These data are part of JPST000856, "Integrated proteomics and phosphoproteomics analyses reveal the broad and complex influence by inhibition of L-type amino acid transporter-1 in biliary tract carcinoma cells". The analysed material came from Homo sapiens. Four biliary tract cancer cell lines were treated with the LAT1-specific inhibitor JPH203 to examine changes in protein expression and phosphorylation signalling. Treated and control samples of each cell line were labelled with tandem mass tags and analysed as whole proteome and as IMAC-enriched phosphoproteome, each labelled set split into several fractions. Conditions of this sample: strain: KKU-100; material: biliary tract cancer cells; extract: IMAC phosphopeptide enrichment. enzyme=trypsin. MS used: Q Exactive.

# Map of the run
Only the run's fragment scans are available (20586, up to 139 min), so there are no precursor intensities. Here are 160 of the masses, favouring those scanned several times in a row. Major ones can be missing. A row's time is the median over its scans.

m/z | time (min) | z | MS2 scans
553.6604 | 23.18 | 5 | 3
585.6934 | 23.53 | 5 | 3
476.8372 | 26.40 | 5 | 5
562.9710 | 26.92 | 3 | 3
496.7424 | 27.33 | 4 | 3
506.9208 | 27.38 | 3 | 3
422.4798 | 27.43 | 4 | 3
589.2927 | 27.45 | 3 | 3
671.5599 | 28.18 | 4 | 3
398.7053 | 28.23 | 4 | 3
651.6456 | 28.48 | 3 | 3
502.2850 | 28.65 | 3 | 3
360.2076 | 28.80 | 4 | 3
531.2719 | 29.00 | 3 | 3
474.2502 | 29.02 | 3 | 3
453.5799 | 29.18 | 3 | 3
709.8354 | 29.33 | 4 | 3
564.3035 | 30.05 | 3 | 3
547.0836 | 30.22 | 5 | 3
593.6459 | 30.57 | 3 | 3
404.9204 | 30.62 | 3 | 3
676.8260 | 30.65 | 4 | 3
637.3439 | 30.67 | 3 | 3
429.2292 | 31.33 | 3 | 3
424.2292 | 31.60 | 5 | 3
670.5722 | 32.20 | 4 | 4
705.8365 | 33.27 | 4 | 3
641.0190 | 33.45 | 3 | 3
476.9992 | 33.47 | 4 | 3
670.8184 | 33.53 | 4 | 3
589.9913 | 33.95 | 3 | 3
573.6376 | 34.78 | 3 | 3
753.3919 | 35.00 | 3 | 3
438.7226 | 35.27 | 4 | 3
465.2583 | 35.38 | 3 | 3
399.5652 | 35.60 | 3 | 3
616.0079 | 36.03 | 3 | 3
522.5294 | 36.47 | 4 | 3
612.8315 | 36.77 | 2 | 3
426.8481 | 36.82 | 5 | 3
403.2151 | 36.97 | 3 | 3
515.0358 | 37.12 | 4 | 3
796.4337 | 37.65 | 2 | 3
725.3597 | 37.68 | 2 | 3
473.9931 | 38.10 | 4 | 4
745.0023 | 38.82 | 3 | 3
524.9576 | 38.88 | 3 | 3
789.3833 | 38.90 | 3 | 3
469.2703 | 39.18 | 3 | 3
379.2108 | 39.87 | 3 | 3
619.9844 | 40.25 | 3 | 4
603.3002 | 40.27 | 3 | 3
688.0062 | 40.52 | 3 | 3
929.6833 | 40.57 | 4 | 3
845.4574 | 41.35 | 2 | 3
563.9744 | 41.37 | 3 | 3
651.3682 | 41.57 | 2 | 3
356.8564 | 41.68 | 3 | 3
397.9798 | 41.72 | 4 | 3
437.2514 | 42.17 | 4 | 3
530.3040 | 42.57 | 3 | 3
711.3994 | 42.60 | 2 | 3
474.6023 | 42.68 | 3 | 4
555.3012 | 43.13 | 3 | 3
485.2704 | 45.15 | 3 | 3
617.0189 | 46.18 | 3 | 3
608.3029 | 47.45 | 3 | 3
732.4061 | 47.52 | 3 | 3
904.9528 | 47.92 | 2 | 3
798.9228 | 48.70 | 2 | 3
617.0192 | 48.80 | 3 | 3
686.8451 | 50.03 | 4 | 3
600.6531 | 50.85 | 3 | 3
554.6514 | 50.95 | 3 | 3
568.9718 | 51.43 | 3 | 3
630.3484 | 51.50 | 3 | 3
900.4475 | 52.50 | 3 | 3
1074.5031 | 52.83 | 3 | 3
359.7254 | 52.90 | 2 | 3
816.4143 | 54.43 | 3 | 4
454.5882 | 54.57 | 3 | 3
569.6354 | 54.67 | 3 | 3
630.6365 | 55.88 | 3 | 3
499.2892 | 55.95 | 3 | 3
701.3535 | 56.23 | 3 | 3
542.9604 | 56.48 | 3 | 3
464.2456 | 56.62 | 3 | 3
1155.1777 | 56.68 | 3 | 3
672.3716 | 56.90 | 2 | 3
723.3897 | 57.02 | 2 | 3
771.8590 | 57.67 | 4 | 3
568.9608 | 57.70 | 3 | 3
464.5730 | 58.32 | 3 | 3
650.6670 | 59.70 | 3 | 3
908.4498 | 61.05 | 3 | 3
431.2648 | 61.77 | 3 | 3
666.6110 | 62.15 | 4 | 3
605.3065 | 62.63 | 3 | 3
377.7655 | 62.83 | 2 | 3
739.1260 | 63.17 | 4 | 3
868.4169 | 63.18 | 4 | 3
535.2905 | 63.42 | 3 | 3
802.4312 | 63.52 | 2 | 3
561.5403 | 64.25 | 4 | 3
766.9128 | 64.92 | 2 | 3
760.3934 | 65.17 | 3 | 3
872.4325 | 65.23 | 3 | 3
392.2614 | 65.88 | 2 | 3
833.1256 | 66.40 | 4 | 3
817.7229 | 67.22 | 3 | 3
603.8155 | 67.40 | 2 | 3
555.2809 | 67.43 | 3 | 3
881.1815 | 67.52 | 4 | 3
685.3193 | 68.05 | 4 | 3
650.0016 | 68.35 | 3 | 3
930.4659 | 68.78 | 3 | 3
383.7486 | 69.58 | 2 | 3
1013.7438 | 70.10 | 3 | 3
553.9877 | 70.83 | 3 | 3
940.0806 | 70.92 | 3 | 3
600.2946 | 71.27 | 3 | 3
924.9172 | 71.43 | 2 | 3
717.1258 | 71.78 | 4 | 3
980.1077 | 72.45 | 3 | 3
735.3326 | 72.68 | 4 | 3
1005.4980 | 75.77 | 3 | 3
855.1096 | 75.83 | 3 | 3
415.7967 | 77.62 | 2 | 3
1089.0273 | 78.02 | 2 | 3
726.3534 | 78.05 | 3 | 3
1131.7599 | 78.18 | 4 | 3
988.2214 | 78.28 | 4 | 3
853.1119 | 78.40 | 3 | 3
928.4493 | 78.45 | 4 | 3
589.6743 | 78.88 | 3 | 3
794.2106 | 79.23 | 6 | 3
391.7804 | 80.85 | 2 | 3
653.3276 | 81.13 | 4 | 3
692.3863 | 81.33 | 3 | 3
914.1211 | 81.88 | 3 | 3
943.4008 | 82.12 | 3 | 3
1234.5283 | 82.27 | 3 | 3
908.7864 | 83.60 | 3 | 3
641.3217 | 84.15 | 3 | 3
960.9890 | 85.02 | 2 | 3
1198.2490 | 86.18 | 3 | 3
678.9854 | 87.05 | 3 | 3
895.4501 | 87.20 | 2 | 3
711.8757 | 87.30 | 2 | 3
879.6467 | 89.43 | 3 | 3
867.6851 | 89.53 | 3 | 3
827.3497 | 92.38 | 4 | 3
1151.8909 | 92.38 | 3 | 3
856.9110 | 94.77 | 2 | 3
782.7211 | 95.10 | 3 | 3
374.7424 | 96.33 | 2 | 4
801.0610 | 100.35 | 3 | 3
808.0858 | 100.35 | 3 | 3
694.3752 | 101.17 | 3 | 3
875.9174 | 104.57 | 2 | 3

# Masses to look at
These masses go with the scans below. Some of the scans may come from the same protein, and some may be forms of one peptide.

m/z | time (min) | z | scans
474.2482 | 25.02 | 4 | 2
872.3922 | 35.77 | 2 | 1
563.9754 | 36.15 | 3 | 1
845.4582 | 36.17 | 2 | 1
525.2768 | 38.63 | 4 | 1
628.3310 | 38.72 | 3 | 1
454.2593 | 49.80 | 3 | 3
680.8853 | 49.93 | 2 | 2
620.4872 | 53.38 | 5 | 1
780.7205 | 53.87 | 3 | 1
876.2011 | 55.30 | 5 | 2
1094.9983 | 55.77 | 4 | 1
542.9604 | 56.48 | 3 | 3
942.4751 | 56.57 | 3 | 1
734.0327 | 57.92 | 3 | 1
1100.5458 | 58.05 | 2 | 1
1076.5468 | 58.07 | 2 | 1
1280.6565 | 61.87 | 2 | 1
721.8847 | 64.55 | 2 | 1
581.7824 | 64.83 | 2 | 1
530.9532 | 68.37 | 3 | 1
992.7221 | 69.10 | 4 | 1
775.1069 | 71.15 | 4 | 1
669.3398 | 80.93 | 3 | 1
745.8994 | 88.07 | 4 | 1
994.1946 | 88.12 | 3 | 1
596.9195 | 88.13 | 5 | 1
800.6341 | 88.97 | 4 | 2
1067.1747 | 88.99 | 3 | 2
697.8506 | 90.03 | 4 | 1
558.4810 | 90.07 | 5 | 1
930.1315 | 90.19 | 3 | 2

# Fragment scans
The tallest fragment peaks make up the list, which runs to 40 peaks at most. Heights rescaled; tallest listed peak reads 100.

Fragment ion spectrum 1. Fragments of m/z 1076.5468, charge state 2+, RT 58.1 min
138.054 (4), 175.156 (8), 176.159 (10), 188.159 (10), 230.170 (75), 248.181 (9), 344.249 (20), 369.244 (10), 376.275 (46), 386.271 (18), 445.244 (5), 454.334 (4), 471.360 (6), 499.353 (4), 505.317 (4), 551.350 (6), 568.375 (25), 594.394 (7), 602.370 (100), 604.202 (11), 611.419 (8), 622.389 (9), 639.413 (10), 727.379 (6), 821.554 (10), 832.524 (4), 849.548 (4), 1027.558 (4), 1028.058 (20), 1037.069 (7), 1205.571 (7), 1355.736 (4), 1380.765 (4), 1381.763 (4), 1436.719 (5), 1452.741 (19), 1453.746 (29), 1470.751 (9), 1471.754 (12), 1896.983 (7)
Matched peaks:
230.170	cleaved tag
376.275	y1
386.271	b1
471.360	a2
499.353	b2
505.317	y2
568.375	b3-98
602.370	y3
604.202	internal-PSSC[+57.0215]GD
639.413	b4-98
849.548	b6-98
1027.558	precursor-98^2
1205.571	y9
1452.741	b12-98
1453.746	b12-98 isotope
Top candidate: [+229.1629]-RLS[+79.9663]APLPSSC[+57.0215]GDPEK[+229.1629]
Match confidence: 98%

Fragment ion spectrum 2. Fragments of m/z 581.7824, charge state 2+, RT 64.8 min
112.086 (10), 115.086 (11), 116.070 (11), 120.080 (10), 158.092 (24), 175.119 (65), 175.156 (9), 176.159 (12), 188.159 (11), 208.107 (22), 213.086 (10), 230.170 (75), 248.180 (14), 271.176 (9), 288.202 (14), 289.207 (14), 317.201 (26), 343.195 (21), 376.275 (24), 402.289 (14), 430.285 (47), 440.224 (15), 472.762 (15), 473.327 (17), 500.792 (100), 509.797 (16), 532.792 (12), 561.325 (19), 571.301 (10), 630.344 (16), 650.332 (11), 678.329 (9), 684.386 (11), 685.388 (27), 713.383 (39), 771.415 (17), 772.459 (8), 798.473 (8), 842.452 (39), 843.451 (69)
Matched peaks:
112.086	imm(R-17)
158.092	y1-17
175.119	y1
230.170	cleaved tag
271.176	y2-17
288.202	y2
289.207	a1
317.201	b1
402.289	a2
430.285	b2
532.792	precursor-98^2
561.325	b3
630.344	b4-98
Top candidate: [+229.1629]-SLMS[+79.9663]M[+15.9949]IR
Match confidence: 99%

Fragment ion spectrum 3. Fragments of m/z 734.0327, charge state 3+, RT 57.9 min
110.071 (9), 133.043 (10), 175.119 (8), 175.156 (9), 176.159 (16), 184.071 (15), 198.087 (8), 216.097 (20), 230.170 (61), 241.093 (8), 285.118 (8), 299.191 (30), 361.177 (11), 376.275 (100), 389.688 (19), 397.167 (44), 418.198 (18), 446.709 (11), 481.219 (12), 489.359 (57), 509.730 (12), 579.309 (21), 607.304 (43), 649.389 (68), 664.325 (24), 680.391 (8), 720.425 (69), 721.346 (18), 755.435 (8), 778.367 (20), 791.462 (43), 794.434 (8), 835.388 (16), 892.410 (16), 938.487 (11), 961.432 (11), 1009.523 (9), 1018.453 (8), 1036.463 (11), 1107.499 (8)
Matched peaks:
133.043	imm(C(cam))
198.087	internal-SQ-18
216.097	internal-SQ
230.170	cleaved tag
376.275	y1
397.167	b1
489.359	y2
579.309	a3
607.304	b3
649.389	y3
664.325	b4
680.391	b6-98
720.425	y4
721.346	b5
778.367	b6
791.462	y5
794.434	b8-98
835.388	b7
892.410	b8
938.487	b10-98
961.432	b9-18
1009.523	b11-98
1018.453	b10-18
1036.463	b10
1107.499	b11
Top candidate: [+229.1629]-S[+79.9663]PLGGGGGSGASSQAAC[+57.0215]LK[+229.1629]
Match confidence: 99%

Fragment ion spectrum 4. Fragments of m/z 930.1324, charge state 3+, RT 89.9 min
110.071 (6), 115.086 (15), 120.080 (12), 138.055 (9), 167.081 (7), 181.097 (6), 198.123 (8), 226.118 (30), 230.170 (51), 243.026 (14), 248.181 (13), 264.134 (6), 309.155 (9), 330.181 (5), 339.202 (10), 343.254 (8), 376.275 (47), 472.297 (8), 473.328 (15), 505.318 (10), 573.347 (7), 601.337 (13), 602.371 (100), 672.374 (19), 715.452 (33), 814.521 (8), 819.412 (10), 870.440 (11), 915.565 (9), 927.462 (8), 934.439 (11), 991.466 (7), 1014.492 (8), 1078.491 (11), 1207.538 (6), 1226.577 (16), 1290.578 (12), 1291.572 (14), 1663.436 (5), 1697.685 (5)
Matched peaks:
120.080	imm(F)
198.123	internal-PQ-28
226.118	internal-PQ
230.170	cleaved tag
339.202	internal-PQL
343.254	b1
376.275	y1
472.297	b2
505.318	y2
573.347	a3
601.337	b3
602.371	y3
672.374	b4
715.452	y4
814.521	y5
819.412	b5
870.440	b6-64
915.565	y6
927.462	b7-64
934.439	b6
991.466	b7
1014.492	b8-64
1078.491	b8
1207.538	b9
1290.578	b10-98
1291.572	b10-98 isotope
Top candidate: [+229.1629]-IEEAM[+15.9949]DGSET[+79.9663]PQLFTVLPEK[+229.1629]
Match confidence: 95%

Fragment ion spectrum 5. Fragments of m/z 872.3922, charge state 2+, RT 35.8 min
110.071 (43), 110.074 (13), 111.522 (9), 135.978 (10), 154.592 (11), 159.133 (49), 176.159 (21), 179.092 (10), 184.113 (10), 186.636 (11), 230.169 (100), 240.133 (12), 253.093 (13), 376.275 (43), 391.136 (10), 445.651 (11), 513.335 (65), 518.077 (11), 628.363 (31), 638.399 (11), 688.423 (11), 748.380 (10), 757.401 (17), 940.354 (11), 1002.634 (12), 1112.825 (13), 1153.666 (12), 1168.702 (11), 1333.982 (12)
Matched peaks: none made
Top candidate: unidentified

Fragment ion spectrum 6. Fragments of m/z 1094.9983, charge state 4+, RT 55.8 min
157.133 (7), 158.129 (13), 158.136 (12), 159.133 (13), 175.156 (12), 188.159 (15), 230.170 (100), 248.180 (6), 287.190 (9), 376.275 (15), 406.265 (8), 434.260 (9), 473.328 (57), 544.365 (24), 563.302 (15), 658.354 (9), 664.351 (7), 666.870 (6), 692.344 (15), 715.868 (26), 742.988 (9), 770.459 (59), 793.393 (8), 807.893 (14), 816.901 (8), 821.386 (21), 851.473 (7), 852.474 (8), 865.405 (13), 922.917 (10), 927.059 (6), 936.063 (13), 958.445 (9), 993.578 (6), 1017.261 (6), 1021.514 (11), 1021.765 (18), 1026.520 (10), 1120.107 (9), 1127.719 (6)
Matched peaks:
230.170	cleaved tag
287.190	b1
376.275	y1
406.265	a2
434.260	b2
473.328	y2
544.365	y3
563.302	b3
658.354	b7^2
664.351	a4
692.344	b4
715.868	b8^2
742.988	y7^2
770.459	y5
793.393	a5
807.893	b10-98^2
821.386	b5
865.405	b11-98^2
922.917	b12-98^2
927.059	y10-18^2
936.063	y10^2
958.445	b6
993.578	y11^2
1127.719	y6
Top candidate: [+229.1629]-GFEEEHK[+229.1629]DS[+79.9663]DDDS[+79.9663]S[+79.9663]DDEQEK[+229.1629]K[+229.1629]PEAPK[+229.1629]
Match confidence: 95%

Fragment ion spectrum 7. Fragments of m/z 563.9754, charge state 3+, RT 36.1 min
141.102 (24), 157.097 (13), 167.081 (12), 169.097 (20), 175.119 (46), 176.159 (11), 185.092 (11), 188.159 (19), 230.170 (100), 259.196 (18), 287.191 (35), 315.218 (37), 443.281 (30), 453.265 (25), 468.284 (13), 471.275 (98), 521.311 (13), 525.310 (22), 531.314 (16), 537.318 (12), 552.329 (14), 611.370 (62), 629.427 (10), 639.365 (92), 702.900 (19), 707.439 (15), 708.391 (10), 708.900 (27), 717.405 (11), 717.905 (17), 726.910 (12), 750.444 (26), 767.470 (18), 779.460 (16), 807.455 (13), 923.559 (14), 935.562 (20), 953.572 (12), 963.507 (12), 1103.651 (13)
Matched peaks:
141.102	internal-PA-28
157.097	internal-PS-28
167.081	internal-PS-18
169.097	internal-PA
175.119	y1
185.092	internal-PS
230.170	cleaved tag
259.196	a1
287.191	b1
315.218	y3^2
443.281	a3
453.265	b3-18
471.275	b3
531.314	precursor-98^3
611.370	a5
629.427	y3
639.365	b5
779.460	a7
807.455	b7
953.572	y7-98
963.507	b9-98
Top candidate: [+229.1629]-GPSPAPASS[+79.9663]PK[+229.1629]R
Match confidence: 90%
Also possible: [+229.1629]-GPSPAPAS[+79.9663]SPK[+229.1629]R (confidence 10%)
Too few site-determining ions to place the modification firmly.

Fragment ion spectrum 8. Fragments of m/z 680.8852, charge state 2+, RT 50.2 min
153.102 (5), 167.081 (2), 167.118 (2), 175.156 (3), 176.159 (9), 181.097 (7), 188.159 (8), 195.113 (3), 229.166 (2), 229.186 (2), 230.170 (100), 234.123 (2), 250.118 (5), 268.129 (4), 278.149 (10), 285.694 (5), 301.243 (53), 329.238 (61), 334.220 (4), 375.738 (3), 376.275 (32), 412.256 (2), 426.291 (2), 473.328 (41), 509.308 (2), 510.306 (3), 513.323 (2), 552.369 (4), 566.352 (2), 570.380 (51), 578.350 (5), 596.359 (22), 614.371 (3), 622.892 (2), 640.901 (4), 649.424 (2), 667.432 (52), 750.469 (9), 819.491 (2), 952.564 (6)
Matched peaks:
167.118	internal-PP-28
195.113	internal-PP
230.170	cleaved tag
301.243	a1
329.238	b1
334.220	y4^2
375.738	y5-98^2
376.275	y1
426.291	b2
473.328	y2
513.323	b3
552.369	y3-18
570.380	y3
596.359	b4-98
649.424	y4-18
667.432	y4
750.469	y5-98
Top candidate: [+229.1629]-VPST[+79.9663]PPPK[+229.1629]
Match confidence: 99%

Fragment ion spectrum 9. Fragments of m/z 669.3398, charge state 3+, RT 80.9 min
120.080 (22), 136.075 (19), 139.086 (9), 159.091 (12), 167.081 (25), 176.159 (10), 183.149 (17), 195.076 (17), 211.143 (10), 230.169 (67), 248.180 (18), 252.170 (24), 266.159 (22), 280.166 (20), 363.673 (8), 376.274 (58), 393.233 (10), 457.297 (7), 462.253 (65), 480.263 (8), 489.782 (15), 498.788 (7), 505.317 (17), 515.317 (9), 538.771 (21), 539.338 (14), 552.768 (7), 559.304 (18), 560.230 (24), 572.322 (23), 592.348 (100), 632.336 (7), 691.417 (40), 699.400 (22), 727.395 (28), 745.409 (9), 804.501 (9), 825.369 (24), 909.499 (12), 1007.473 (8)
Matched peaks:
136.075	imm(Y)
183.149	internal-PL-28
211.143	internal-PL
230.169	cleaved tag
376.274	y1
393.233	b1
462.253	b2-98
505.317	y2
559.304	b3-98
560.230	b2
592.348	y3
691.417	y4
727.395	b5-98
804.501	y5
825.369	b5
1007.473	b7-98
Top candidate: [+229.1629]-YS[+79.9663]PPAIS[+79.9663]PLVSEK[+229.1629]
Match confidence: 99%

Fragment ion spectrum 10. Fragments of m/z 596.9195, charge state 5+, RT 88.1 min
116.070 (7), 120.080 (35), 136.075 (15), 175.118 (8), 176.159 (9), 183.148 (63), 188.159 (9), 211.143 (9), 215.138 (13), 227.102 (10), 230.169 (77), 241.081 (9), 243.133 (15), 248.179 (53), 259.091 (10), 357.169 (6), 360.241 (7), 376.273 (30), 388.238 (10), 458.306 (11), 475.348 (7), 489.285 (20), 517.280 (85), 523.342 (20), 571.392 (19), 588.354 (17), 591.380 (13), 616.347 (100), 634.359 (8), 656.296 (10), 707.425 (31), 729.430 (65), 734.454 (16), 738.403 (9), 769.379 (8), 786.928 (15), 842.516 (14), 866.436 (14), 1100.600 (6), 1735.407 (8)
Matched peaks:
120.080	imm(F)
183.148	internal-PL-28
211.143	internal-PL
215.138	internal-LE-28
227.102	internal-EP
230.169	cleaved tag
241.081	internal-EE-18
243.133	internal-LE
259.091	internal-EE
360.241	a2
376.273	y1
388.238	b2
489.285	a3
517.280	b3
523.342	y2
588.354	a4
616.347	b4
707.425	y4
729.430	b5
738.403	y11-98^2
786.928	y12-98^2
842.516	b6
1100.600	b8
Top candidate: [+229.1629]-GTEVLLEEPLPLETARES[+79.9663]PSFK[+229.1629]
Match confidence: 80%
Also possible: [+229.1629]-GTEVLLEEPLPLET[+79.9663]ARESPSFK[+229.1629] (confidence 20%)
Too few site-determining ions to place the modification firmly.

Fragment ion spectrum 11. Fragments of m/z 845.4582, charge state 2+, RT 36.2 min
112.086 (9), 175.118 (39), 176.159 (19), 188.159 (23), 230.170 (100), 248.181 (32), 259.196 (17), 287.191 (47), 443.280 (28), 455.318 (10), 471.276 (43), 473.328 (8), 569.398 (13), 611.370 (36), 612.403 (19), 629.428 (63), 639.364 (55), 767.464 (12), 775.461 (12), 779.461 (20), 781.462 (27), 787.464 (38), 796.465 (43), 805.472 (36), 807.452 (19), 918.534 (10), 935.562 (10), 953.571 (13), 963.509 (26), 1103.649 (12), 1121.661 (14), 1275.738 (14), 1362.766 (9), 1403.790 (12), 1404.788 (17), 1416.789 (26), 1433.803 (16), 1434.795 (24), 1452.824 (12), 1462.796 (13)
The same neutral mass as scan 7, at another charge and at about the same time. The peaks in common include scan 7's b1, b3, b5, b7, y1 and y3.
Matched peaks:
112.086	imm(R-17)
175.118	y1
230.170	cleaved tag
259.196	a1
287.191	b1
443.280	a3
455.318	internal-PK[+229.1629]
471.276	b3
611.370	a5
612.403	y3-17
629.428	y3
639.364	b5
779.461	a7
796.465	precursor-98^2
807.452	b7
953.571	y7-98
963.509	b9-98
1121.661	y9-98
Top candidate: [+229.1629]-GPSPAPASS[+79.9663]PK[+229.1629]R
Match confidence: 95%

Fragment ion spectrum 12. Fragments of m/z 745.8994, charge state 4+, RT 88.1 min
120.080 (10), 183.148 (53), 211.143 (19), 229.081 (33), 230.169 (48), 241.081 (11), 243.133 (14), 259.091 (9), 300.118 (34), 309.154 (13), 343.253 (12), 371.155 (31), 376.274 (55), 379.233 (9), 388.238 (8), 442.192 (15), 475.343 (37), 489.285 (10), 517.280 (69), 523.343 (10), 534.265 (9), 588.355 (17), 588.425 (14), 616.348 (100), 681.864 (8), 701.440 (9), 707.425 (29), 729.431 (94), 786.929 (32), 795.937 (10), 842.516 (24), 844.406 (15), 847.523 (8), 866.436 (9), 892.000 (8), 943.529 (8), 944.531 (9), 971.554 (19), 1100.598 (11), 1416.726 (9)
Matched peaks:
120.080	imm(F)
183.148	internal-PL-28
211.143	internal-PL
230.169	cleaved tag
241.081	internal-EE-18
243.133	internal-LE
259.091	internal-EE
376.274	y1
388.238	b2
489.285	a3
517.280	b3
523.343	y2
588.355	a4
616.348	b4
681.864	y10-98^2
701.440	a5
707.425	y4
729.431	b5
786.929	y12-98^2
842.516	b6
892.000	y14-98^2
971.554	b7
1100.598	b8
Top candidate: [+229.1629]-GTEVLLEEPLPLETARES[+79.9663]PSFK[+229.1629]
Match confidence: 80%
Also possible: [+229.1629]-GTEVLLEEPLPLET[+79.9663]ARESPSFK[+229.1629] (confidence 20%)
Too few site-determining ions to place the modification firmly.

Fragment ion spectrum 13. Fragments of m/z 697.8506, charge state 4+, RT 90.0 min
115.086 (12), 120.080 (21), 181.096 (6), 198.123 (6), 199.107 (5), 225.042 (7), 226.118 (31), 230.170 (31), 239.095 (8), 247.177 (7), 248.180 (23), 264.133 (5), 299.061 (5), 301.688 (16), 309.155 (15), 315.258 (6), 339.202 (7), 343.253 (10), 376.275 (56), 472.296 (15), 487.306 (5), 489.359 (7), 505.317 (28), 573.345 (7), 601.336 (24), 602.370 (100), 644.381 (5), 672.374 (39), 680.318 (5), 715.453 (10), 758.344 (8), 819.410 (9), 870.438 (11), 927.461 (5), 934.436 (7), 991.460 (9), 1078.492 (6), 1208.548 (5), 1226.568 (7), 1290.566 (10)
The same neutral mass as scan 4, in a different charge state and at about the same time. Shared peaks include scan 4's b5, b6, b7, b8, y1, y2, y3 and y4.
Matched peaks:
120.080	imm(F)
198.123	internal-PQ-28
226.118	internal-PQ
230.170	cleaved tag
301.688	y3^2
315.258	a1
339.202	internal-PQL
343.253	b1
376.275	y1
472.296	b2
487.306	y2-18
505.317	y2
573.345	a3
601.336	b3
602.370	y3
644.381	a4
672.374	b4
715.453	y4
819.410	b5
870.438	b6-64
927.461	b7-64
934.436	b6
991.460	b7
1078.492	b8
1290.566	b10-98
Top candidate: [+229.1629]-IEEAM[+15.9949]DGSET[+79.9663]PQLFTVLPEK[+229.1629]
Match confidence: 90%
Also possible: [+229.1629]-IEEAM[+15.9949]DGSETPQLFT[+79.9663]VLPEK[+229.1629] (confidence 5%)
Too few site-determining ions to place the modification firmly.

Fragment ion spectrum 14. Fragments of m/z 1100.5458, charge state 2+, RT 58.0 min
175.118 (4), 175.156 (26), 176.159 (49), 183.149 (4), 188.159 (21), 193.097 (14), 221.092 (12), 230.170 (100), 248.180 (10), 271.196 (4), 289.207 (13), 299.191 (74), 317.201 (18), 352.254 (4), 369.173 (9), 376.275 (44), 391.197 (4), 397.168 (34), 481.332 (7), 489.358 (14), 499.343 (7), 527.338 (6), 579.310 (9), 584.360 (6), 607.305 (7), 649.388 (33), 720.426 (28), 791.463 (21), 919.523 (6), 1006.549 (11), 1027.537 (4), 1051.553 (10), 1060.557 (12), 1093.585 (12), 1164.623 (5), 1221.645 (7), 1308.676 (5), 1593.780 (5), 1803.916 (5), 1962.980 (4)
Same neutral mass as scan 3, in a different charge state and at about the same time. The peaks in common include that scan's b1, b3, y1, y2, y3, y4 and y5.
Matched peaks:
230.170	cleaved tag
369.173	a1
376.275	y1
397.168	b1
489.358	y2
579.310	a3
607.305	b3
649.388	y3
720.426	y4
791.463	y5
919.523	y6
1006.549	y7
1051.553	precursor-98^2
1093.585	y8
1164.623	y9
1221.645	y10
1308.676	y11
1593.780	y16
1803.916	y18
Top candidate: [+229.1629]-S[+79.9663]PLGGGGGSGASSQAAC[+57.0215]LK[+229.1629]
Match confidence: 99%

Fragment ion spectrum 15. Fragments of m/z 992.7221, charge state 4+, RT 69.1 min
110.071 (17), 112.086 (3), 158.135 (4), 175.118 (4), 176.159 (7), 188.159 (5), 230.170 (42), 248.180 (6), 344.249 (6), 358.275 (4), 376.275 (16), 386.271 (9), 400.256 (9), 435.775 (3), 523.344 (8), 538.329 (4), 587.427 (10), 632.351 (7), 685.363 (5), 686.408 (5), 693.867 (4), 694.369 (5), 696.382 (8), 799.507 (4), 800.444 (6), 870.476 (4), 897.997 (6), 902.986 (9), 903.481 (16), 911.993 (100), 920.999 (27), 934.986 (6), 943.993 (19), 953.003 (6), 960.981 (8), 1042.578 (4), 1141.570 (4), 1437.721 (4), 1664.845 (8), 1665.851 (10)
Matched peaks:
110.071	imm(H)
112.086	imm(R-17)
175.118	y1
230.170	cleaved tag
400.256	b3^2
435.775	b4^2
587.427	b1
632.351	b7^2
696.382	b8^2
799.507	b3
870.476	y10
1141.570	y13-98
Top candidate: [+229.1629]-K[+229.1629]PDAYTEQLHNEEENEDARS[+79.9663]MAAAAASLGGPR picked at isotope +1
Match confidence: 45%
Also possible: [+229.1629]-K[+229.1629]PDAY[+79.9663]TEQLHNEEENEDARSMAAAAASLGGPR picked at isotope +1 (confidence 25%); [+229.1629]-K[+229.1629]PDAYT[+79.9663]EQLHNEEENEDARSMAAAAASLGGPR picked at isotope +1 (confidence 5%); [+229.1629]-K[+229.1629]PDAYTEQLHN[+0.9840]EEENEDARS[+79.9663]MAAAAASLGGPR (confidence 5%); something unlisted (confidence 20%)

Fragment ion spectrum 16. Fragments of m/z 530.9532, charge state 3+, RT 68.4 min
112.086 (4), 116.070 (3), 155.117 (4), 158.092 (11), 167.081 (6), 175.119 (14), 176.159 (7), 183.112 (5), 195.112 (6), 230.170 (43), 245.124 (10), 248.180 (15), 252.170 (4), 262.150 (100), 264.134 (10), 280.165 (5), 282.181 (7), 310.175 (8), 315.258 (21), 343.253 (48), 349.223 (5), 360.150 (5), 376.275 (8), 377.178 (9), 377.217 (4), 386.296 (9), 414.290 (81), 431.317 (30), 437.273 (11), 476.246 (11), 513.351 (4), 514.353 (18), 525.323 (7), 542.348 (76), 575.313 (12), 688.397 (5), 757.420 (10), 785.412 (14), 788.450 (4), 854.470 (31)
Matched peaks:
112.086	imm(R-17)
158.092	y1-17
175.119	y1
195.112	internal-PP
230.170	cleaved tag
245.124	y2-17
262.150	y2
315.258	a1
343.253	b1
360.150	y3-17
377.178	y3
386.296	a2
414.290	b2
476.246	y4
514.353	a3
525.323	b3-17
542.348	b3
575.313	y5
688.397	y6
757.420	y7-98
854.470	y8-98
Top candidate: [+229.1629]-LAQPPS[+79.9663]LVVDSR
Match confidence: 99%

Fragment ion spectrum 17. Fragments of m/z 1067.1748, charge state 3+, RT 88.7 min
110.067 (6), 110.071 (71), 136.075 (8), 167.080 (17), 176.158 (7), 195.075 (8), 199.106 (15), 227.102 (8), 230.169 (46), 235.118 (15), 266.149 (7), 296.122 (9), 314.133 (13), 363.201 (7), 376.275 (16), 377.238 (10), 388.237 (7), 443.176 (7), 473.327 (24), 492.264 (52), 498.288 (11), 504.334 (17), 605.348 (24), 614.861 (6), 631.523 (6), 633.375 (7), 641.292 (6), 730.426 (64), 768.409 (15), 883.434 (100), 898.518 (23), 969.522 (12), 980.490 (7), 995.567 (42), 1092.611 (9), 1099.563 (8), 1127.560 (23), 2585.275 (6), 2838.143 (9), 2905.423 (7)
Matched peaks:
110.071	imm(H)
136.075	imm(Y)
199.106	internal-PT
227.102	internal-PE
230.169	cleaved tag
235.118	internal-HP
266.149	internal-PPA
296.122	internal-PTD-18
314.133	internal-PTD
363.201	internal-PPPA
376.275	y1
377.238	b1
443.176	internal-PTDE
492.264	b2
498.288	y7^2
504.334	y2
605.348	b3
633.375	y3
730.426	y4
768.409	b4
883.434	b5
898.518	y6
980.490	b6
995.567	y7
1092.611	y8
1099.563	a7
1127.560	b7
Top candidate: [+229.1629]-FDIYDPFHPTDEAYS[+79.9663]PPPAPEQK[+229.1629]
Match confidence: 75%
Also possible: [+229.1629]-FDIYDPFHPT[+79.9663]DEAYSPPPAPEQK[+229.1629] (confidence 15%); [+229.1629]-FDIYDPFHPTDEAY[+79.9663]SPPPAPEQK[+229.1629] (confidence 10%)
Too few site-determining ions to place the modification firmly.

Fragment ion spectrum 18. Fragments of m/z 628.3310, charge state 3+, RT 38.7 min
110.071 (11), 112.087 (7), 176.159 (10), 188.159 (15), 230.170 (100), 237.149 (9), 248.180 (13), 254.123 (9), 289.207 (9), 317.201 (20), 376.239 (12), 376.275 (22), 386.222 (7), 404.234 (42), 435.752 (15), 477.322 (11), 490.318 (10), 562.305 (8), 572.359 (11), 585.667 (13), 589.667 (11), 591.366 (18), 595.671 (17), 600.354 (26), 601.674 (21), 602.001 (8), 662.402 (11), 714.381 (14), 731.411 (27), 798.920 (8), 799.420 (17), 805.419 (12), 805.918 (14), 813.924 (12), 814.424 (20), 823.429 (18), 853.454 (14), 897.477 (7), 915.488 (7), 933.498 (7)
Matched peaks:
112.087	imm(R-17)
230.170	cleaved tag
237.149	y2-17^2
289.207	a1
317.201	b1
376.239	a2
376.275	y1
386.222	b2-18
404.234	b2
435.752	b6^2
490.318	y2
562.305	b9-98^2
572.359	a4
591.366	y3
595.671	precursor-98^3
600.354	b4
662.402	y4
Top candidate: [+229.1629]-SSPVNRPSS[+79.9663]ATNK[+229.1629]
Match confidence: 70%
Also possible: [+229.1629]-SSPVNRPS[+79.9663]SATNK[+229.1629] (confidence 25%)
Too few site-determining ions to place the modification firmly.

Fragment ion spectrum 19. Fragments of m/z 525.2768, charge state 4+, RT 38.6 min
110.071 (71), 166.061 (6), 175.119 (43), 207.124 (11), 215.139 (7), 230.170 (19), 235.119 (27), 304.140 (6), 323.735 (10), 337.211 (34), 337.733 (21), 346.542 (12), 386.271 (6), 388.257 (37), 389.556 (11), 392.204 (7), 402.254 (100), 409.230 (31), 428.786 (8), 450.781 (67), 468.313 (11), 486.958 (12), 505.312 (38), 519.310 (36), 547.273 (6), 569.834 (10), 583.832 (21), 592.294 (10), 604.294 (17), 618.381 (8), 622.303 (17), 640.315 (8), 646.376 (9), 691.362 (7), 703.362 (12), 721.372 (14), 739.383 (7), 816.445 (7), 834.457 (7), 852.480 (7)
Matched peaks:
110.071	imm(H)
175.119	y1
207.124	internal-PH-28
230.170	cleaved tag
235.119	internal-PH
337.733	b2^2
346.542	b5^3
389.556	b6^3
392.204	y3-17
402.254	b3^2
409.230	y3
450.781	b4^2
519.310	b5^2
583.832	b6^2
622.303	y6-98
721.372	y7-98
834.457	y8-98
Top candidate: [+229.1629]-SK[+229.1629]EPHELVGSS[+79.9663]PHR
Match confidence: 80%
Also possible: [+229.1629]-SK[+229.1629]EPHELVGS[+79.9663]SPHR (confidence 15%)
Too few site-determining ions to place the modification firmly.

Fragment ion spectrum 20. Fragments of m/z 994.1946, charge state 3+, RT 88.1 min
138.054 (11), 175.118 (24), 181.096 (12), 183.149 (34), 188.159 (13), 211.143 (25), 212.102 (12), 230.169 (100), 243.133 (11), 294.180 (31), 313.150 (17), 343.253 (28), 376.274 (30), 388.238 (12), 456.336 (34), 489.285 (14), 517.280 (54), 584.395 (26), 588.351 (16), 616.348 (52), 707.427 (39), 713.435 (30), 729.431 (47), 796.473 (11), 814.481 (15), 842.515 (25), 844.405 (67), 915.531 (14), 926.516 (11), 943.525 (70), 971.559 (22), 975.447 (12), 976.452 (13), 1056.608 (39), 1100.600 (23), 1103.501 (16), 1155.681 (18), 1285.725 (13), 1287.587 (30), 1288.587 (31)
Matched peaks:
230.169	cleaved tag
376.274	y1
388.238	b2
489.285	a3
517.280	b3
588.351	a4
616.348	b4
707.427	y4
729.431	b5
842.515	b6
971.559	b7
1100.600	b8
Top candidate: [+229.1629]-GTEVLLEEPLPLETARES[+79.9663]PSFK[+229.1629]
Match confidence: 75%
Also possible: [+229.1629]-GTEVLLEEPLPLET[+79.9663]ARESPSFK[+229.1629] (confidence 10%)
Too few site-determining ions to place the modification firmly.

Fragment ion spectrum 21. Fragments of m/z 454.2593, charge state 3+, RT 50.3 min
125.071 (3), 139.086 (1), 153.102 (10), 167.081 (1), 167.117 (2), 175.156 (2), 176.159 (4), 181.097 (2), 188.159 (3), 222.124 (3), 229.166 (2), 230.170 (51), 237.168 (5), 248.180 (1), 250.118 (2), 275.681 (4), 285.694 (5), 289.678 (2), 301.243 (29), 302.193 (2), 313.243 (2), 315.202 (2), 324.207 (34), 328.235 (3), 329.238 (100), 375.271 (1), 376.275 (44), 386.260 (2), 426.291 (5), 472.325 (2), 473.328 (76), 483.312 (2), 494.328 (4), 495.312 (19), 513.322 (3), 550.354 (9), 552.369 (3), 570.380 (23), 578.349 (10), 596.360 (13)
Same neutral mass as scan 8, in a different charge state and at about the same time. Recurring here: scan 8's b1, b2, b3, y1, y2 and y3.
Matched peaks:
230.170	cleaved tag
237.168	y2^2
285.694	y3^2
301.243	a1
329.238	b1
376.275	y1
426.291	b2
473.328	y2
495.312	b3-18
513.322	b3
552.369	y3-18
570.380	y3
596.360	b4-98
Top candidate: [+229.1629]-VPST[+79.9663]PPPK[+229.1629]
Match confidence: 95%

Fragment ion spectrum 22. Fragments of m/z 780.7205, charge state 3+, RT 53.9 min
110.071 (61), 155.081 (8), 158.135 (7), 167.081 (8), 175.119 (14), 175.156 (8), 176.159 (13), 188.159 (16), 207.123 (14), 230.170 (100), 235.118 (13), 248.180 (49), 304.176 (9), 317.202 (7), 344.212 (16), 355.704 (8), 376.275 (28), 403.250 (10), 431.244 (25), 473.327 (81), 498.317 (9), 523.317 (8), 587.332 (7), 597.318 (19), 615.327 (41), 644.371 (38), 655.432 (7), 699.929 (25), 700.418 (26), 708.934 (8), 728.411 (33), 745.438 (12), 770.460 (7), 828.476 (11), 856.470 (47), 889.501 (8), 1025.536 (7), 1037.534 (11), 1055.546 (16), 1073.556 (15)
Matched peaks:
110.071	imm(H)
175.119	y1
230.170	cleaved tag
344.212	b1
403.250	a2
431.244	b2
587.332	a4
597.318	b4-18
615.327	b4
644.371	y6
700.418	a5
728.411	b5
828.476	a6
856.470	b6
1055.546	y11-98
Top candidate: [+229.1629]-NSPSLQPPHPGSST[+79.9663]PTLASR
Match confidence: 60%
Also possible: [+229.1629]-NSPSLQPPHPGSS[+79.9663]TPTLASR (confidence 15%); [+229.1629]-NSPSLQPPHPGS[+79.9663]STPTLASR (confidence 15%)
Too few site-determining ions to place the modification firmly.

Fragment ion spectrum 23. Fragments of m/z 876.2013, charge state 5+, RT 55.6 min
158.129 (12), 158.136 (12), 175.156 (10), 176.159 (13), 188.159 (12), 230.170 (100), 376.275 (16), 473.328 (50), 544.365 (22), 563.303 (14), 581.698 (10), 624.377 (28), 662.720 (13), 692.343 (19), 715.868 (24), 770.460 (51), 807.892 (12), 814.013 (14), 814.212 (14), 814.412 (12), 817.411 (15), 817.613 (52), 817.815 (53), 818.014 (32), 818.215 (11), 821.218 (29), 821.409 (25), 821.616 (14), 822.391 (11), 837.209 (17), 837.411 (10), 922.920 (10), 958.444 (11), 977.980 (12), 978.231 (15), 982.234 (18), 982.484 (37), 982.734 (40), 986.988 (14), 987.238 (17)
Same neutral mass as scan 6, at another charge and at about the same time. The peaks in common include that scan's b3, b4, b6, b8^2, y1, y2, y3 and y5.
Matched peaks:
230.170	cleaved tag
376.275	y1
473.328	y2
544.365	y3
563.303	b3
624.377	y10^3
662.720	y11^3
692.343	b4
715.868	b8^2
770.460	y5
807.892	b10-98^2
922.920	b12-98^2
958.444	b6
Top candidate: [+229.1629]-GFEEEHK[+229.1629]DS[+79.9663]DDDS[+79.9663]S[+79.9663]DDEQEK[+229.1629]K[+229.1629]PEAPK[+229.1629]
Match confidence: 85%
Also possible: something unlisted (confidence 15%)

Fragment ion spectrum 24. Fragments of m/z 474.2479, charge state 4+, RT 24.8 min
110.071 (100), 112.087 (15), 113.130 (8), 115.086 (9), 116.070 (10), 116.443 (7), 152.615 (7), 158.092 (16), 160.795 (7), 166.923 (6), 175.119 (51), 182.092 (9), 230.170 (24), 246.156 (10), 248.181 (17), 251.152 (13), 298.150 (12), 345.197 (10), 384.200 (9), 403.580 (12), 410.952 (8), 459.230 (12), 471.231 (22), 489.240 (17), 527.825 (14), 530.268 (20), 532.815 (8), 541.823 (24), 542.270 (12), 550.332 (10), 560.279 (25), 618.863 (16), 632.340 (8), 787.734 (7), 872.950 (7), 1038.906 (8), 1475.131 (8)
Matched peaks:
110.071	imm(H)
112.087	imm(R-17)
158.092	y1-17
175.119	y1
230.170	cleaved tag
246.156	y2
251.152	b2^2
345.197	b1
489.240	y5-98
541.823	b6-17^2
550.332	b6^2
560.279	y6-98
618.863	b7^2
Top candidate: [+229.1629]-DRK[+229.1629]PGSHASS[+79.9663]SAR
Match confidence: 45%
Also possible: [+229.1629]-DRK[+229.1629]PGSHAS[+79.9663]SSAR (confidence 40%); [+229.1629]-DRK[+229.1629]PGSHASSS[+79.9663]AR (confidence 10%)
Too few site-determining ions to place the modification firmly.

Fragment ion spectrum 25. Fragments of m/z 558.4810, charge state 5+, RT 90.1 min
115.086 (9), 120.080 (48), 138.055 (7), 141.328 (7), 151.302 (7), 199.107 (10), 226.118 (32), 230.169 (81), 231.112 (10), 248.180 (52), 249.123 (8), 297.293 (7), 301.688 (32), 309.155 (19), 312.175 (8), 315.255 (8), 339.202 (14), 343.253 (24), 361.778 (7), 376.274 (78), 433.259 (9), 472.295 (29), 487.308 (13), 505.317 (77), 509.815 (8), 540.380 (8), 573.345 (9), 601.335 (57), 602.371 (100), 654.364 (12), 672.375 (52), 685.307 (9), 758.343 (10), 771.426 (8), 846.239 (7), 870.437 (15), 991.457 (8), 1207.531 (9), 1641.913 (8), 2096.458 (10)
The same neutral mass as scan 13, in a different charge state and at about the same time. The peaks in common include scan 13's b2, b3, b4, b7, y1, y2, y3 and y3^2.
Matched peaks:
120.080	imm(F)
226.118	internal-PQ
230.169	cleaved tag
231.112	internal-FT-18
249.123	internal-FT
301.688	y3^2
315.255	a1
339.202	internal-PQL
343.253	b1
376.274	y1
472.295	b2
487.308	y2-18
505.317	y2
573.345	a3
601.335	b3
602.371	y3
654.364	b4-18
672.375	b4
870.437	b6-64
991.457	b7
1207.531	b9
Top candidate: [+229.1629]-IEEAM[+15.9949]DGSET[+79.9663]PQLFTVLPEK[+229.1629]
Match confidence: 70%
Also possible: [+229.1629]-IEEAM[+15.9949]DGSETPQLFT[+79.9663]VLPEK[+229.1629] (confidence 15%); something unlisted (confidence 15%)
Too few site-determining ions to place the modification firmly.

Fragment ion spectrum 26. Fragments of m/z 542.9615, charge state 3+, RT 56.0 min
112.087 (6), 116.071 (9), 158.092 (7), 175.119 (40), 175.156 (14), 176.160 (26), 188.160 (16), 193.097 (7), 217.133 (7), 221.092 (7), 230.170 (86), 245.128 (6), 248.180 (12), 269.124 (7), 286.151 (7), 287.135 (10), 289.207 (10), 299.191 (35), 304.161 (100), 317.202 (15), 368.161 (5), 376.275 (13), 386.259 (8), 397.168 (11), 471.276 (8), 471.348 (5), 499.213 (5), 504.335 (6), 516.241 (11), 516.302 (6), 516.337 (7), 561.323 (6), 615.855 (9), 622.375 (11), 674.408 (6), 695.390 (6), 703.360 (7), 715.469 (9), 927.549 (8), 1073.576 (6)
Matched peaks:
112.087	imm(R-17)
158.092	y1-17
175.119	y1
230.170	cleaved tag
286.151	y2-18
287.135	y2-17
304.161	y2
397.168	b1
499.213	y4-17
516.241	y4
615.855	y8^2
715.469	internal-PFLK[+229.1629]
927.549	internal-PFLK[+229.1629]PD
Top candidate: [+229.1629]-S[+79.9663]PFLK[+229.1629]PDER
Match confidence: 99%

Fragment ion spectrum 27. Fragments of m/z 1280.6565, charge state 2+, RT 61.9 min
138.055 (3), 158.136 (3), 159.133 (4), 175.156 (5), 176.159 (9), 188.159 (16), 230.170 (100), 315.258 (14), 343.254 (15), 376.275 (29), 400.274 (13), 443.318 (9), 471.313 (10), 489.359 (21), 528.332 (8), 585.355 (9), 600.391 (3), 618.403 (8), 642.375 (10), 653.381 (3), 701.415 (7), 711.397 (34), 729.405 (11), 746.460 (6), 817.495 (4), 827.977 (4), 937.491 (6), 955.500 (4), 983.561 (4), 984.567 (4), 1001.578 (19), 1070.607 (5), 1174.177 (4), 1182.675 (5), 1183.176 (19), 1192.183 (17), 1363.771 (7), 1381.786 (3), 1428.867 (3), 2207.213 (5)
Matched peaks:
230.170	cleaved tag
315.258	a1
343.254	b1
376.275	y1
400.274	b2
443.318	a3
471.313	b3
489.359	y2
528.332	b4
585.355	b5
600.391	y3-18
618.403	y3
642.375	b6
701.415	a7
711.397	b7-18
729.405	b7
746.460	y4
817.495	y5
937.491	b9-18
955.500	b9
983.561	y7-98
1381.786	b11-98
Top candidate: [+229.1629]-LGAGGGSPEK[+229.1629]S[+79.9663]PS[+79.9663]AQELK[+229.1629]
Match confidence: 45%
Also possible: [+229.1629]-LGAGGGS[+79.9663]PEK[+229.1629]S[+79.9663]PSAQELK[+229.1629] (confidence 45%); [+229.1629]-LGAGGGS[+79.9663]PEK[+229.1629]SPS[+79.9663]AQELK[+229.1629] (confidence 10%)
Too few site-determining ions to place the modification firmly.

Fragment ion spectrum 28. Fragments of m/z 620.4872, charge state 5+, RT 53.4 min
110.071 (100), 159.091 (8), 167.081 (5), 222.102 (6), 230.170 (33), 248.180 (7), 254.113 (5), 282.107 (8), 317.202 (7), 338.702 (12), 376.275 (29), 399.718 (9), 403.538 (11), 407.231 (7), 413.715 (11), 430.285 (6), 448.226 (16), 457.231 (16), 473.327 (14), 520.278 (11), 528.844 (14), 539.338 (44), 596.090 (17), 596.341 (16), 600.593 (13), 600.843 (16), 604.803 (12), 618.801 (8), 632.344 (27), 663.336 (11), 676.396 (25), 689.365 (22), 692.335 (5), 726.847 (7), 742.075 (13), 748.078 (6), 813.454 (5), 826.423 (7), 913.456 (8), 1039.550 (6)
Matched peaks:
110.071	imm(H)
159.091	imm(W)
230.170	cleaved tag
317.202	b1
338.702	y3^2
376.275	y1
407.231	y4^2
413.715	b6^2
430.285	b2
448.226	b7-18^2
457.231	b7^2
520.278	y6^2
539.338	y2
618.801	b9^2
632.344	b4
676.396	y3
689.365	b5
692.335	y9^2
726.847	y10-98^2
813.454	y4
826.423	b6
913.456	b7
1039.550	y6
Top candidate: [+229.1629]-SISDGHSWHVPDS[+79.9663]PSC[+57.0215]PEHHYK[+229.1629] picked at isotope +1
Match confidence: 98%

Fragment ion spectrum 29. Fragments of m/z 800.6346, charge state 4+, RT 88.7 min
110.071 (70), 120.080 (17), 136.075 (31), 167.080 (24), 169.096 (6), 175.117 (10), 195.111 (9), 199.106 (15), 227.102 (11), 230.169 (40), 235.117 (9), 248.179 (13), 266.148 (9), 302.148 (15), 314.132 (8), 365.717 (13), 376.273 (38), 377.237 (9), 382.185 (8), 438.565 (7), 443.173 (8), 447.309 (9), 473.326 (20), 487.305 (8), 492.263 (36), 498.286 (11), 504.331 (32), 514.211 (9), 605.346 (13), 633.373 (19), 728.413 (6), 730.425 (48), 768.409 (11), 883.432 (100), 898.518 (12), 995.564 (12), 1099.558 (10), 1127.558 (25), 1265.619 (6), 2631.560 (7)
Matched peaks:
110.071	imm(H)
120.080	imm(F)
136.075	imm(Y)
169.096	internal-PA
195.111	internal-PP
199.106	internal-PT
227.102	internal-PE
230.169	cleaved tag
235.117	internal-HP
266.148	internal-PPA
314.132	internal-PTD
365.717	y4^2
376.273	y1
377.237	b1
382.185	internal-PFH
443.173	internal-PTDE
487.305	y2-17
492.263	b2
498.286	y7^2
504.331	y2
514.211	internal-PTDEA
605.346	b3
633.373	y3
730.425	y4
768.409	b4
883.432	b5
898.518	y6
995.564	y7
1099.558	a7
1127.558	b7
Top candidate: [+229.1629]-FDIYDPFHPTDEAYS[+79.9663]PPPAPEQK[+229.1629]
Match confidence: 75%
Also possible: [+229.1629]-FDIYDPFHPT[+79.9663]DEAYSPPPAPEQK[+229.1629] (confidence 15%); [+229.1629]-FDIYDPFHPTDEAY[+79.9663]SPPPAPEQK[+229.1629] (confidence 10%)
Too few site-determining ions to place the modification firmly.

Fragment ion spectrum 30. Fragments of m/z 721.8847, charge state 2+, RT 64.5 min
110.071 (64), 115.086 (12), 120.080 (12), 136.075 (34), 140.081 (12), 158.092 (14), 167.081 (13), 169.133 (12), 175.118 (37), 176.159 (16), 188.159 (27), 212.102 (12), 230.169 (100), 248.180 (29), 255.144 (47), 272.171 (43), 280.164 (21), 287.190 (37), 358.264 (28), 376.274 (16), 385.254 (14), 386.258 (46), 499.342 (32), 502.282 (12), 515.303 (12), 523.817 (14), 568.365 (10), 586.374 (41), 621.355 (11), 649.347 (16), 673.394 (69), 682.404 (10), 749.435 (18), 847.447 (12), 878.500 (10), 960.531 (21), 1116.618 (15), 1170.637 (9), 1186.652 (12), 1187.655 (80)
Matched peaks:
136.075	imm(Y)
158.092	y1-17
175.118	y1
230.169	cleaved tag
255.144	y2-17
272.171	y2
287.190	b1
358.264	a2
385.254	y3
386.258	b2
499.342	b3
568.365	b4-18
586.374	b4
749.435	b5
960.531	b7-98
Top candidate: [+229.1629]-GVISYQT[+79.9663]LPR
Match confidence: 99%

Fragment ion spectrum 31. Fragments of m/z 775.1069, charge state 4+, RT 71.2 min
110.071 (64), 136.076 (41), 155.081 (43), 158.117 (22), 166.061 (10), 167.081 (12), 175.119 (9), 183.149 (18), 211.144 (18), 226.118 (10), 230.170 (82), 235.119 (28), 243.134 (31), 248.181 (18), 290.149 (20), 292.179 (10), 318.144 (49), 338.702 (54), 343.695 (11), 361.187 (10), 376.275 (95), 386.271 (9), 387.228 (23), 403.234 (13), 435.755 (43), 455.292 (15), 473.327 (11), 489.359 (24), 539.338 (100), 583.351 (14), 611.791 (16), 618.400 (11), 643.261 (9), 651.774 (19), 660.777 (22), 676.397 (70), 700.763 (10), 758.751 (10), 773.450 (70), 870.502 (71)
Matched peaks: none made
Top candidate: unknown

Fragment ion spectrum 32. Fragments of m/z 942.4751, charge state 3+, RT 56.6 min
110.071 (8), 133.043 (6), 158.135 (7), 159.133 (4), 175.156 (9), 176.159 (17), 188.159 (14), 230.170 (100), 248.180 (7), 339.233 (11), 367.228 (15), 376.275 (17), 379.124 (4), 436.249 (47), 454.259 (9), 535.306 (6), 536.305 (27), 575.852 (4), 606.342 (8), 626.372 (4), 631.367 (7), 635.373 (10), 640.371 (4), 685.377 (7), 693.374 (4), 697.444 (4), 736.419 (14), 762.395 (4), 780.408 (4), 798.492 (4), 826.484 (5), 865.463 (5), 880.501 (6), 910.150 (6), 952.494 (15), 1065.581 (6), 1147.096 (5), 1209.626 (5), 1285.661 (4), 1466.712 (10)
Matched peaks:
110.071	imm(H)
133.043	imm(C(cam))
230.170	cleaved tag
339.233	a1
367.228	b1
376.275	y1
436.249	b2-98
536.305	y2
631.367	b7-98^2
635.373	y3
697.444	internal-PIK[+229.1629]E
736.419	y4
826.484	internal-PIK[+229.1629]EE
865.463	y5
952.494	y6
1065.581	y7
1209.626	y9
1466.712	y11
Top candidate: [+229.1629]-HS[+79.9663]PIK[+229.1629]EEPC[+57.0215]GSLSETVC[+57.0215]K[+229.1629]
Match confidence: 75%
Also possible: [+229.1629]-HSPIK[+229.1629]EEPC[+57.0215]GS[+79.9663]LSETVC[+57.0215]K[+229.1629] (confidence 25%)
Too few site-determining ions to place the modification firmly.

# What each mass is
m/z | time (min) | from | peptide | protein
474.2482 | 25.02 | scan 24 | [+229.1629]-DRK[+229.1629]PGSHASS[+79.9663]SAR (site uncertain) | SCAF1
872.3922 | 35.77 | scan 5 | not assigned | -
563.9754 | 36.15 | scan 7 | [+229.1629]-GPSPAPASS[+79.9663]PK[+229.1629]R (site uncertain) | SCAF1
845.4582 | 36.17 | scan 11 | [+229.1629]-GPSPAPASS[+79.9663]PK[+229.1629]R | SCAF1
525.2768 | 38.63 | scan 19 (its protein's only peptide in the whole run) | [+229.1629]-SK[+229.1629]EPHELVGSS[+79.9663]PHR (site uncertain) | GON4L (rests on one peptide)
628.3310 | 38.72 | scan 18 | [+229.1629]-SSPVNRPSS[+79.9663]ATNK[+229.1629] (site uncertain) | EP400
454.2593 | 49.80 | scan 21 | [+229.1629]-VPST[+79.9663]PPPK[+229.1629] | SCAF1
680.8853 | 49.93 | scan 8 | [+229.1629]-VPST[+79.9663]PPPK[+229.1629] | SCAF1
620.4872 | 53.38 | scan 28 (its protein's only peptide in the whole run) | [+229.1629]-SISDGHSWHVPDS[+79.9663]PSC[+57.0215]PEHHYK[+229.1629] picked at isotope +1 | SYNE2 (rests on one peptide)
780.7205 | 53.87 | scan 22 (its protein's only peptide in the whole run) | [+229.1629]-NSPSLQPPHPGSST[+79.9663]PTLASR (site uncertain) | ARHGEF40 (rests on one peptide)
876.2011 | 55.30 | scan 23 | [+229.1629]-GFEEEHK[+229.1629]DS[+79.9663]DDDS[+79.9663]S[+79.9663]DDEQEK[+229.1629]K[+229.1629]PEAPK[+229.1629] | SF3B2
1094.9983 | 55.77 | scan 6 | [+229.1629]-GFEEEHK[+229.1629]DS[+79.9663]DDDS[+79.9663]S[+79.9663]DDEQEK[+229.1629]K[+229.1629]PEAPK[+229.1629] | SF3B2
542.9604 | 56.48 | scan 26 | [+229.1629]-S[+79.9663]PFLK[+229.1629]PDER | SCAF1
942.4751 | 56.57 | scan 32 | [+229.1629]-HS[+79.9663]PIK[+229.1629]EEPC[+57.0215]GSLSETVC[+57.0215]K[+229.1629] (site uncertain) | MSL1
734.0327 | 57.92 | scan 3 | [+229.1629]-S[+79.9663]PLGGGGGSGASSQAAC[+57.0215]LK[+229.1629] | MSL1
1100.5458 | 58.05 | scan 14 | [+229.1629]-S[+79.9663]PLGGGGGSGASSQAAC[+57.0215]LK[+229.1629] | MSL1
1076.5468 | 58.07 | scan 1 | [+229.1629]-RLS[+79.9663]APLPSSC[+57.0215]GDPEK[+229.1629] | RNF31
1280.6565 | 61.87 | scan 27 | [+229.1629]-LGAGGGSPEK[+229.1629]S[+79.9663]PS[+79.9663]AQELK[+229.1629] (site uncertain) | STUB1
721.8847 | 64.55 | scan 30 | [+229.1629]-GVISYQT[+79.9663]LPR | PLEKHA5
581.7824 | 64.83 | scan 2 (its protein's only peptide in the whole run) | [+229.1629]-SLMS[+79.9663]M[+15.9949]IR | SHTN1 (rests on one peptide)
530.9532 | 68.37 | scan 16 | [+229.1629]-LAQPPS[+79.9663]LVVDSR | RNF31
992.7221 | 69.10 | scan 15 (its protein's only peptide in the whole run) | [+229.1629]-K[+229.1629]PDAYTEQLHNEEENEDARS[+79.9663]MAAAAASLGGPR picked at isotope +1 (only a guess) | TMEM9, if the peptide is right (rests on one peptide)
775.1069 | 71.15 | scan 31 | not assigned | -
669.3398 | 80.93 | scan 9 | [+229.1629]-YS[+79.9663]PPAIS[+79.9663]PLVSEK[+229.1629] | USP10
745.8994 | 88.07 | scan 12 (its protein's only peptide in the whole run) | [+229.1629]-GTEVLLEEPLPLETARES[+79.9663]PSFK[+229.1629] (site uncertain) | ZNF263 (rests on one peptide)
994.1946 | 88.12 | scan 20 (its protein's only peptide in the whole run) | [+229.1629]-GTEVLLEEPLPLETARES[+79.9663]PSFK[+229.1629] (site uncertain) | ZNF263 (rests on one peptide)
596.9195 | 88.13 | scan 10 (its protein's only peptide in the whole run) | [+229.1629]-GTEVLLEEPLPLETARES[+79.9663]PSFK[+229.1629] (site uncertain) | ZNF263 (rests on one peptide)
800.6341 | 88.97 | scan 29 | [+229.1629]-FDIYDPFHPTDEAYS[+79.9663]PPPAPEQK[+229.1629] (site uncertain) | SCAF1
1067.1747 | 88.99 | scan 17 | [+229.1629]-FDIYDPFHPTDEAYS[+79.9663]PPPAPEQK[+229.1629] (site uncertain) | SCAF1
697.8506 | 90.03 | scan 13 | [+229.1629]-IEEAM[+15.9949]DGSET[+79.9663]PQLFTVLPEK[+229.1629] (site uncertain) | SF3B2
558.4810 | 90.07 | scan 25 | [+229.1629]-IEEAM[+15.9949]DGSET[+79.9663]PQLFTVLPEK[+229.1629] (site uncertain) | SF3B2
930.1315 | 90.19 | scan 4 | [+229.1629]-IEEAM[+15.9949]DGSET[+79.9663]PQLFTVLPEK[+229.1629] | SF3B2

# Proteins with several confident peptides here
- Scans 1 and 16: 2 peptides of E3 ubiquitin-protein ligase RNF31 (RNF31, Q96EP0). These scans cover residues 378-389 and 464-478 of its 1072 residues.
- Scans 3, 14 and 32: 2 peptides of Male-specific lethal 1 homolog (MSL1, Q68DK7). These scans cover residues 205-223 and 361-378 of its 614 residues.
- Scans 4, 6, 13, 23 and 25: 2 peptides of Splicing factor 3B subunit 2 (SF3B2, Q13435). These scans cover residues 423-448 and 771-790 of its 895 residues.
- Scans 7, 8, 11, 17, 21, 24, 26 and 29: 5 peptides of Splicing factor, arginine/serine-rich 19 (SCAF1, Q9H7N4). These scans cover residues 225-247, 559-571, 717-728, 874-882 and 973-980 of its 1312 residues.